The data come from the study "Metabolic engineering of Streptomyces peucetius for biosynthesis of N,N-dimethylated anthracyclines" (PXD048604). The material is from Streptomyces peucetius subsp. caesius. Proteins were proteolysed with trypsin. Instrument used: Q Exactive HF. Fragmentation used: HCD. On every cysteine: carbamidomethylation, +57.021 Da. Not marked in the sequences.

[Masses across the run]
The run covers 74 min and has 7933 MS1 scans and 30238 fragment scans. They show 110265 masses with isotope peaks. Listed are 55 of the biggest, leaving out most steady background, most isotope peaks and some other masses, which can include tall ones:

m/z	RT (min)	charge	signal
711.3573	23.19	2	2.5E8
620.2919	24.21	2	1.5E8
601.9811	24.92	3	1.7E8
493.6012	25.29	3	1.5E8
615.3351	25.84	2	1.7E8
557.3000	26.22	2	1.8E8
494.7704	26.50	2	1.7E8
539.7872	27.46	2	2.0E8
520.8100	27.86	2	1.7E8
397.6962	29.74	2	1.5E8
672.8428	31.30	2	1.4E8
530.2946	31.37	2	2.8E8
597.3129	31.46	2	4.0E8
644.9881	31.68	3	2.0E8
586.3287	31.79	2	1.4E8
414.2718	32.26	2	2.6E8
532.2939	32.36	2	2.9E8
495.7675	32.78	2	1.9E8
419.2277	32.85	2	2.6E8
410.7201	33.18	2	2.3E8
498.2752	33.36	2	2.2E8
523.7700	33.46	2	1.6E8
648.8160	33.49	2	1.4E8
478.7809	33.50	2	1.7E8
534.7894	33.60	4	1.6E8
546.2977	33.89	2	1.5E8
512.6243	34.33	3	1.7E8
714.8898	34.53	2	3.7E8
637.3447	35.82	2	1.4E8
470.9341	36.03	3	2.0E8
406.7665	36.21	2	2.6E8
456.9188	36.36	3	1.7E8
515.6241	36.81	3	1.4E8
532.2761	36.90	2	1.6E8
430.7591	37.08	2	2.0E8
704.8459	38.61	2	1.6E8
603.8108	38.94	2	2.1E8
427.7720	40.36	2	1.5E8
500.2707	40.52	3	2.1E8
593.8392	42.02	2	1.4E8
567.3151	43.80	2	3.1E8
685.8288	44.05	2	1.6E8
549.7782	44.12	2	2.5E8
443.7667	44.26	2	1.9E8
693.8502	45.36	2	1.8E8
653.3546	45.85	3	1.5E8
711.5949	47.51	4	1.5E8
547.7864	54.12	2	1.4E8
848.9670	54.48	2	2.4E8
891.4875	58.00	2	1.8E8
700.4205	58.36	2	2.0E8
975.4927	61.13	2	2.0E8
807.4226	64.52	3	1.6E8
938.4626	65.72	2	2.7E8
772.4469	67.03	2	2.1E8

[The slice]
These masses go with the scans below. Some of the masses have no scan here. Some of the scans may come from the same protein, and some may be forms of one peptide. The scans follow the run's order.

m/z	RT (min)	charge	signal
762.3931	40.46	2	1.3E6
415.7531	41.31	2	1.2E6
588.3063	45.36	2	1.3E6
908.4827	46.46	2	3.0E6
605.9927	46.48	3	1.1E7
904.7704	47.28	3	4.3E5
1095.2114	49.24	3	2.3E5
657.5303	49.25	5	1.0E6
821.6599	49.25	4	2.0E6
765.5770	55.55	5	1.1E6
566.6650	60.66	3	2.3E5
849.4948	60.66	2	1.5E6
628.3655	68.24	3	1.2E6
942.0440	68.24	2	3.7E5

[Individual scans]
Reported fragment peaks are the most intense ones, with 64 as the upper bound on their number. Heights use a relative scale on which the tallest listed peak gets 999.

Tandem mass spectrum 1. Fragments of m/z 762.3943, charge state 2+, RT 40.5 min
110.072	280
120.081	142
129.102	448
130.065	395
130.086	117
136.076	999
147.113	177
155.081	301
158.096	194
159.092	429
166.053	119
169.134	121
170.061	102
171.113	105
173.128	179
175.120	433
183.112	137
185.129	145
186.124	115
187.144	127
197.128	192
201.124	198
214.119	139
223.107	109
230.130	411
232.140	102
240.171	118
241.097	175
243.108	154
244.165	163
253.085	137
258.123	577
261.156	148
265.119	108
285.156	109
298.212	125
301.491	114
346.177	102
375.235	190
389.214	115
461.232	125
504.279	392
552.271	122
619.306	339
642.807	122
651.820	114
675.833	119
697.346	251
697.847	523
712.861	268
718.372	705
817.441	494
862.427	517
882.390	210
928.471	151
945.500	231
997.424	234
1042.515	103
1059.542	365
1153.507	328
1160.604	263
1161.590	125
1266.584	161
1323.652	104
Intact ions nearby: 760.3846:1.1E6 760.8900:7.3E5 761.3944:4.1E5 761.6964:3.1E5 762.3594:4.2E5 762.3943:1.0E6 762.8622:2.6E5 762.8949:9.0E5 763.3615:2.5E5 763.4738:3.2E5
Peptide: LSYTNQVVDESLR (confidence 0.99)
Peak labels: 136.08 immonium Y, 173.13 a2, 175.12 y1, 183.11 b2-H2O, 201.12 b2, 346.18 b3-H2O, 375.24 y3, 504.28 y4, 619.31 y5, 718.37 y6, 817.44 y7, 928.47 y8-NH3, 945.50 y8, 1042.52 y9-NH3, 1059.54 y9, 1323.65 y11
Looks chimeric with: WAIGVDSDQYNQK/2 at m/z 762.36, with 147.11 y1, 258.12 b2, 389.21 y3, 882.39 y7, 997.42 y8, 1153.51 y10

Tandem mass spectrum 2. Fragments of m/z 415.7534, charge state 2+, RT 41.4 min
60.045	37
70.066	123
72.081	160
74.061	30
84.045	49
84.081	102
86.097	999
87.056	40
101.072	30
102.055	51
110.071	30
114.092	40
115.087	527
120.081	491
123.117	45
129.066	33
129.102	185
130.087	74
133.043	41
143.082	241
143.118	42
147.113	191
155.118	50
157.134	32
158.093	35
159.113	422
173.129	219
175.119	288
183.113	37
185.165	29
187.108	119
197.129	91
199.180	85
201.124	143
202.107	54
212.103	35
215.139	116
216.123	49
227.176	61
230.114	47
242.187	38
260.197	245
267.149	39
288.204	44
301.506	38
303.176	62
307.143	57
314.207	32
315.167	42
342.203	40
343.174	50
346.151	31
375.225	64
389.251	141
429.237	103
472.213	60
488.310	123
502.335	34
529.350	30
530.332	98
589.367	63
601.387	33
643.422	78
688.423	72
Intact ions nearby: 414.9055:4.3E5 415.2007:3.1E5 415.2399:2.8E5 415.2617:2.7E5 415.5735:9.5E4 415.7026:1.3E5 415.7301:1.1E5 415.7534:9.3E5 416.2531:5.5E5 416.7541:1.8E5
Peptide: AASLLDIK (confidence 0.99)
Source protein: Pseudouridine synthase (OGH68_09040, A0ABY6I3R6)
Peak labels: 60.05 immonium S, 84.08 immonium K-NH3, 86.10 immonium L/I, 115.09 a2, 129.10 y1-H2O, 130.09 y1-NH3, 143.08 b2, 147.11 y1, 212.10 b3-H2O, 230.11 b3, 242.19 y2-H2O, 260.20 y2, 314.21 internal SLL, 342.20 internal LLD, 375.23 y3, 429.24 internal SLLD, 488.31 y4, 601.39 y5, 688.42 y6

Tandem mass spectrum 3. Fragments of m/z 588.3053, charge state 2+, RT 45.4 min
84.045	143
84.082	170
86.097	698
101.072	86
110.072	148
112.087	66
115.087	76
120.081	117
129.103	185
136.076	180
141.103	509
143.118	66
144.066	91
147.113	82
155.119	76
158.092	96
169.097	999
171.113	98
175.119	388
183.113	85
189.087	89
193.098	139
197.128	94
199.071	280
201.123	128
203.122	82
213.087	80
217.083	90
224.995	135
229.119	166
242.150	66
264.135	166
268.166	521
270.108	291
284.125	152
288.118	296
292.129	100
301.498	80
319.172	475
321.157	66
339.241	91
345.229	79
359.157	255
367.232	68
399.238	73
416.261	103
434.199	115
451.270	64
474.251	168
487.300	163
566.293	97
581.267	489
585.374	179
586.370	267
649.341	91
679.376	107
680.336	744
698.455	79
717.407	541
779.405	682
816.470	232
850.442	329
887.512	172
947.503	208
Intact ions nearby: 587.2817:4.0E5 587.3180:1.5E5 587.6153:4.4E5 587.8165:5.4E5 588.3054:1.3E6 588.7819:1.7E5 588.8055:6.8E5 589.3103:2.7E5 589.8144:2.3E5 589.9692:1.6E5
Peptide: LDPAVVFDGSR (confidence 0.99)
Peak labels: 86.10 immonium L/I, 112.09 immonium R-NH3, 120.08 immonium F, 158.09 y1-NH3, 175.12 y1, 201.12 a2, 229.12 b2, 268.17 internal PAV, 284.13 internal DPA, 319.17 y3, 367.23 internal PAVV, 434.20 y4, 474.25 y9^2, 581.27 y5, 680.34 y6, 779.41 y7, 850.44 y8, 947.50 y9
Looks chimeric with: DTAAVMVAAGLR/2 at m/z 587.82, with 217.08 b2, 288.12 b3, 359.16 b4, 416.26 y4, 487.30 y5, 586.37 y6, 717.41 y7, 887.51 y9

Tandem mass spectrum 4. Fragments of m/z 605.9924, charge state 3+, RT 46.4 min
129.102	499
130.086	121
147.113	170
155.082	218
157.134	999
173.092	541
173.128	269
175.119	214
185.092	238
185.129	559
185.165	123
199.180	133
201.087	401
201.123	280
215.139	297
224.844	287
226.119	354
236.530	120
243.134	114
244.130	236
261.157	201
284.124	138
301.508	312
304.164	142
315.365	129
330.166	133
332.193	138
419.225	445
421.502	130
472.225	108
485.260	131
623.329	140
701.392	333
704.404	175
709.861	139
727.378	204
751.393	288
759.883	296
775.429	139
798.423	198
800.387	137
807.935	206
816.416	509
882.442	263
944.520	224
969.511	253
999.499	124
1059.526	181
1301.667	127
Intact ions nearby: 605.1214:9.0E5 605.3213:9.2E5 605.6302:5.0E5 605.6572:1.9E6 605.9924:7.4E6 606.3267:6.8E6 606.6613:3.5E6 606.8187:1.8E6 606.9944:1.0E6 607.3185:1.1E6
Peptide: ALITTAFEHGASVVSANK (confidence 0.99)
Peak labels: 129.10 y1-H2O, 130.09 y1-NH3, 147.11 y1, 157.13 a2, 185.13 b2, 244.13 y2-NH3, 261.16 y2, 332.19 y3, 419.23 y4, 485.26 y10^2, 704.40 y7, 759.88 y15^2, 775.43 y8, 816.42 y16^2, 969.51 y10

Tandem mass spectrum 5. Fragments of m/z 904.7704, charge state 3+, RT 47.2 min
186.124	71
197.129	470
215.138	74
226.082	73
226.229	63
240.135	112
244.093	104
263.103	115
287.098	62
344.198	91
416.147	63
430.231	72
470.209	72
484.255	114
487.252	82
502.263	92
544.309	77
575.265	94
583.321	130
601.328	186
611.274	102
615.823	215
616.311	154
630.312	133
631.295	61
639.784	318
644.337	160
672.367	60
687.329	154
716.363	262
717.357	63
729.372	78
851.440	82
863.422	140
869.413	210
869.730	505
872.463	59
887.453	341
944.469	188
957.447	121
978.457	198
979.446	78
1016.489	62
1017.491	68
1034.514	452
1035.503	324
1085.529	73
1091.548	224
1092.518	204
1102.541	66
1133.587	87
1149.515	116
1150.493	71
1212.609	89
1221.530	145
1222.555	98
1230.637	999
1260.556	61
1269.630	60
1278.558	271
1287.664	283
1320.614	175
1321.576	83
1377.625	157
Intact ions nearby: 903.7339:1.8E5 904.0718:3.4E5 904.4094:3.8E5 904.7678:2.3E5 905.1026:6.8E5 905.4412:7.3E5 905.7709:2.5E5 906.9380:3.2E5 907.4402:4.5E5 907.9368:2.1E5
Peptide: unassigned

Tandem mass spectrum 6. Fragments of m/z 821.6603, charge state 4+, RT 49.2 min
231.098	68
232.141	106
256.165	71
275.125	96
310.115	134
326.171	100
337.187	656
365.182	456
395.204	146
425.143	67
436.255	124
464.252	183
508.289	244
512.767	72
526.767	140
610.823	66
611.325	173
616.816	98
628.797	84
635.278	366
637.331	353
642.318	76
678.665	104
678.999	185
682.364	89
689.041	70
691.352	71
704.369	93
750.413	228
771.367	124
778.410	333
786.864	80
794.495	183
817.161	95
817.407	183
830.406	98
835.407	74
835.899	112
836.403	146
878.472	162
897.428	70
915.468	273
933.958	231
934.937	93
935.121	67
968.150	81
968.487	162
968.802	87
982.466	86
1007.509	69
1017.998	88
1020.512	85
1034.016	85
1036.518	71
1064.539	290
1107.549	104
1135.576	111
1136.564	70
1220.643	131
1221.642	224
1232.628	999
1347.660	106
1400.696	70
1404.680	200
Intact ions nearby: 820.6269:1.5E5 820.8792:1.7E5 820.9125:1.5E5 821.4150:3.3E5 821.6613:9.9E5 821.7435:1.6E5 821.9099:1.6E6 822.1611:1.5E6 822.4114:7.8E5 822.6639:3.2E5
Peptide: QPGVVLSDHHFTVPLDHGDPAGEQIELYGR (confidence 0.99)
Peak labels: 232.14 y2, 256.17 internal GVV, 275.13 internal HH, 310.12 internal DHG, 326.17 internal PLD, 365.18 b4-NH3, 395.20 y3, 425.14 internal DHGD, 464.25 b5-NH3, 508.29 y4, 526.77 b10-H2O^2, 616.82 y11^2, 635.28 internal PLDHGD, 637.33 y5, 750.41 y6, 771.37 y14^2, 778.41 b8-H2O, 817.16 p-H2O^4, 817.41 p-NH3^4, 878.47 y7, 897.43 y24^3, 915.47 b9-H2O, 933.96 y17^2, 935.12 y25^3, 968.15 y26^3, 968.49 y26^3 isotope, 1007.51 y8, 1018.00 b19-NH3^2, 1034.02 y19^2, 1064.54 y9, 1107.55 y20^2, 1135.58 y10, 1232.63 y11, 1347.66 y12, 1400.70 b13-NH3, 1404.68 y13

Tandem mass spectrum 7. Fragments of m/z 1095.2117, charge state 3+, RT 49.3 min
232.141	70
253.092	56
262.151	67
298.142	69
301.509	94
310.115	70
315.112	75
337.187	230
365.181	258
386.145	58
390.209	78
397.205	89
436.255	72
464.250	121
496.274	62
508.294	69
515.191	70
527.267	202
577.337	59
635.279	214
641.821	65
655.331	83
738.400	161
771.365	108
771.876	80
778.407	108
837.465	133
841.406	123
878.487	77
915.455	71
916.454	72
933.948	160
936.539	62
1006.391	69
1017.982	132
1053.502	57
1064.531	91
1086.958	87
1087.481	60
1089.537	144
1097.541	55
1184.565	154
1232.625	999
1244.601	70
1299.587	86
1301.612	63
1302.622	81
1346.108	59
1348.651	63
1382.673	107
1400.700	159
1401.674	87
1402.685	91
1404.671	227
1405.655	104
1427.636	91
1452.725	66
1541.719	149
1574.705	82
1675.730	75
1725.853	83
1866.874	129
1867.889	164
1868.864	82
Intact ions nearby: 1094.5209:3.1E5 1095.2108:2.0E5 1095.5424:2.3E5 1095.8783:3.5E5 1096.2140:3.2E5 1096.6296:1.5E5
Same neutral mass as scan 6, in a different charge state and at about the same time. Shared peaks include that scan's y2, y4, y7, y9, y11, y13, y14^2 and y17^2.
Peptide: QPGVVLSDHHFTVPLDHGDPAGEQIELYGR (confidence 0.90)
Peak labels: 232.14 y2, 253.09 internal DH, 310.12 internal DHG, 365.18 b4-NH3, 464.25 b5-NH3, 508.29 y4, 527.27 b10-NH3^2, 577.34 b6-NH3, 635.28 internal PLDHGD, 771.37 y14^2, 778.41 b8-H2O, 878.49 y7, 915.46 b9-H2O, 916.45 b9-NH3, 933.95 y17^2, 1017.98 b19-NH3^2, 1053.50 b10-NH3, 1064.53 y9, 1089.54 p-NH3^3, 1232.63 y11, 1244.60 y22^2, 1301.61 b12-NH3, 1302.62 b12-NH3 isotope, 1400.70 b13-NH3, 1404.67 y13, 1541.72 y14, 1725.85 b16-NH3, 1866.87 y17, 1867.89 y17 isotope

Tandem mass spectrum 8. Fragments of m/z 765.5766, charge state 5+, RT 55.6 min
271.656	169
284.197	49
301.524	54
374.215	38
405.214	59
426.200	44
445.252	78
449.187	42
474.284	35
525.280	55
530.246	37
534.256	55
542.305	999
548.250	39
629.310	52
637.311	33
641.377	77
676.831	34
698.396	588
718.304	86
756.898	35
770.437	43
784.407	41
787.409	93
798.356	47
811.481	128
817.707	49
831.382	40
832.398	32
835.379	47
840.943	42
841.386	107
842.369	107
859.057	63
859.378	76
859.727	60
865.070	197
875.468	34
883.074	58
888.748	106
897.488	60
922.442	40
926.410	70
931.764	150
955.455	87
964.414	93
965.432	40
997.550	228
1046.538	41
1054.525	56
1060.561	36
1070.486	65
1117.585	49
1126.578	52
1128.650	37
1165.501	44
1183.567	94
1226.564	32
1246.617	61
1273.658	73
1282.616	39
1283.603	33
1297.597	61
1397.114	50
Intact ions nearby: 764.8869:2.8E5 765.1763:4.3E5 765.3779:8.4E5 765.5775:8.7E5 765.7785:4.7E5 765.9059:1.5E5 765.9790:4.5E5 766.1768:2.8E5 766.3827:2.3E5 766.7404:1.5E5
Peptide: no confident match

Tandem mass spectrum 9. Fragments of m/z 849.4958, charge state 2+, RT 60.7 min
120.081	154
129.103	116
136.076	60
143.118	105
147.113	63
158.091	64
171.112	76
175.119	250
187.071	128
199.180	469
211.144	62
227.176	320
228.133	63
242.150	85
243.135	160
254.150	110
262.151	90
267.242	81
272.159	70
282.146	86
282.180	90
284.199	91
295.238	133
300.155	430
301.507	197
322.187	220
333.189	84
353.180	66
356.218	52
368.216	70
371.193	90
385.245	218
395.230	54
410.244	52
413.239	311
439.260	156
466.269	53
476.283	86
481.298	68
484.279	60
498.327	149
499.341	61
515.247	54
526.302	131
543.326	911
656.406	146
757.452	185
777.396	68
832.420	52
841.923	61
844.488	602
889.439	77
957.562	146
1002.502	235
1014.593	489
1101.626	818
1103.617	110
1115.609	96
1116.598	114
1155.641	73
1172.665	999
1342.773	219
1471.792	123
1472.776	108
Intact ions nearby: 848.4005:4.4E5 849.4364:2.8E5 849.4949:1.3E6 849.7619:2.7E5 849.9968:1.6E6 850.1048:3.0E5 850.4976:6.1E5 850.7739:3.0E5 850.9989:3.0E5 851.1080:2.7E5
Peptide: ILEGIASGLSTIPLASR (confidence 0.99)
Peak labels: 143.12 internal GI-CO, 158.09 y1-NH3, 171.11 internal GI, 175.12 y1, 187.07 internal EG, 199.18 a2, 211.14 internal IP, 227.18 b2, 242.15 internal GIA, 243.14 internal LE, 254.15 internal IAS-H2O, 262.15 y2, 272.16 internal IAS, 282.15 internal LEG-H2O, 282.18 internal PLA, 300.16 internal LEG, 333.19 y3, 356.22 b3, 371.19 internal EGIA, 385.25 a4, 395.23 b4-H2O, 413.24 b4, 526.30 y5-NH3, 543.33 y5, 656.41 y6, 757.45 y7, 844.49 y8, 1014.59 y10, 1101.63 y11, 1172.67 y12, 1342.77 y14

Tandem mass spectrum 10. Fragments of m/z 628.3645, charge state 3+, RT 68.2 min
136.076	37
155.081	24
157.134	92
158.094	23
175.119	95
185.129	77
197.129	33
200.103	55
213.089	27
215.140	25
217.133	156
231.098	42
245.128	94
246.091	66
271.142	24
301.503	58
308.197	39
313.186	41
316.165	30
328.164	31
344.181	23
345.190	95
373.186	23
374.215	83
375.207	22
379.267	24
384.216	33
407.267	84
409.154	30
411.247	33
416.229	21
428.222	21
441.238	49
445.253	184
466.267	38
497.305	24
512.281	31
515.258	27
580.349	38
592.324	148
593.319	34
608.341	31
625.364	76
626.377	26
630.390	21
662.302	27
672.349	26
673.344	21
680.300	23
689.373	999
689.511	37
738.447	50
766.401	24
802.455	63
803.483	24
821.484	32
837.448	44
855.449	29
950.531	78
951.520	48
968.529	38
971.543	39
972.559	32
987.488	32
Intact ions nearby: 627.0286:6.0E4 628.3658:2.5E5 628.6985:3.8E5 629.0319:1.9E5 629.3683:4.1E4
Peptide: ALAQQLLTELLPFAGAAR (confidence 0.99)
Peak labels: 157.13 a2, 158.09 y1-NH3, 175.12 y1, 185.13 b2, 197.13 internal LT-H2O, 200.10 internal AQ, 213.09 internal TE-H2O, 215.14 internal LT, 217.13 internal PF-CO, 231.10 internal TE, 245.13 internal PF, 271.14 internal AGAA, 313.19 internal LAQ, 316.17 internal PFA, 328.16 internal AQQ, 344.18 internal LTE, 345.19 y7^2, 373.19 internal PFAG, 374.22 y4, 428.22 y5-NH3, 445.25 y5, 512.28 b5, 515.26 internal PFAGAA, 592.32 y6, 608.34 b6-NH3, 625.36 b6, 672.35 y7-NH3, 689.37 y7, 738.45 b7, 802.46 y8, 821.48 b8-H2O, 950.53 b9-H2O, 951.52 b9-NH3, 968.53 b9

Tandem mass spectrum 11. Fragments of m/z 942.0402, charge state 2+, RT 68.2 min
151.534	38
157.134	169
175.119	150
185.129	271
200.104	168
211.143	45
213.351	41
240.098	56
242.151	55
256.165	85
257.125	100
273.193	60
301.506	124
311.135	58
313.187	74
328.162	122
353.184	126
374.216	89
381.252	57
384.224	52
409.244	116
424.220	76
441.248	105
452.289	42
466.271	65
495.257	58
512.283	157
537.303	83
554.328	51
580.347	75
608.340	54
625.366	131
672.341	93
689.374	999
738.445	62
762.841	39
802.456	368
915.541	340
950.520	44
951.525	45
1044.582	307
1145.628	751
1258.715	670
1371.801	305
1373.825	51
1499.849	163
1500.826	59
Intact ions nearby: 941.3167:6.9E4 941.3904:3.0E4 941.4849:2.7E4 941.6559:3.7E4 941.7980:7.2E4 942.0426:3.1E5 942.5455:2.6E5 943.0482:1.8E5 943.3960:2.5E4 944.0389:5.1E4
Same neutral mass as scan 10, in a different charge state and at about the same time. Shared peaks include scan 10's b2, b5, b6, b7, y1, y4, y7 and y8.
Peptide: ALAQQLLTELLPFAGAAR (confidence 0.99)
Peak labels: 157.13 a2, 175.12 y1, 185.13 b2, 200.10 internal AQ, 211.14 internal LP, 242.15 internal QL, 256.17 b3, 257.13 internal QQ, 313.19 internal LAQ, 328.16 internal AQQ, 374.22 y4, 384.22 b4, 441.25 internal LAQQ, 495.26 b5-NH3, 512.28 b5, 608.34 b6-NH3, 625.37 b6, 672.34 y7-NH3, 689.37 y7, 738.45 b7, 802.46 y8, 915.54 y9, 950.52 b9-H2O, 951.53 b9-H2O isotope, 1044.58 y10, 1145.63 y11, 1258.72 y12, 1371.80 y13, 1499.85 y14

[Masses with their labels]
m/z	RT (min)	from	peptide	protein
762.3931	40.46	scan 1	LSYTNQVVDESLR	-
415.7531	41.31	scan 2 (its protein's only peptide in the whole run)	AASLLDIK	Pseudouridine synthase (A0ABY6I3R6) (rests on one peptide)
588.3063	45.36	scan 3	LDPAVVFDGSR	-
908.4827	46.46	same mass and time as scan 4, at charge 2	ALITTAFEHGASVVSANK	-
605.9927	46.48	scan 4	ALITTAFEHGASVVSANK	-
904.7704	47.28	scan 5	no label	-
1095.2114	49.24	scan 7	QPGVVLSDHHFTVPLDHGDPAGEQIELYGR	-
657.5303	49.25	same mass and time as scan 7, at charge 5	QPGVVLSDHHFTVPLDHGDPAGEQIELYGR	-
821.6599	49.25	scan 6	QPGVVLSDHHFTVPLDHGDPAGEQIELYGR	-
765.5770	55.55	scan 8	no label	-
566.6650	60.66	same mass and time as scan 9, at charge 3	ILEGIASGLSTIPLASR	-
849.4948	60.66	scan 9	ILEGIASGLSTIPLASR	-
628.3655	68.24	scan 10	ALAQQLLTELLPFAGAAR	-
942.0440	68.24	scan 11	ALAQQLLTELLPFAGAAR	-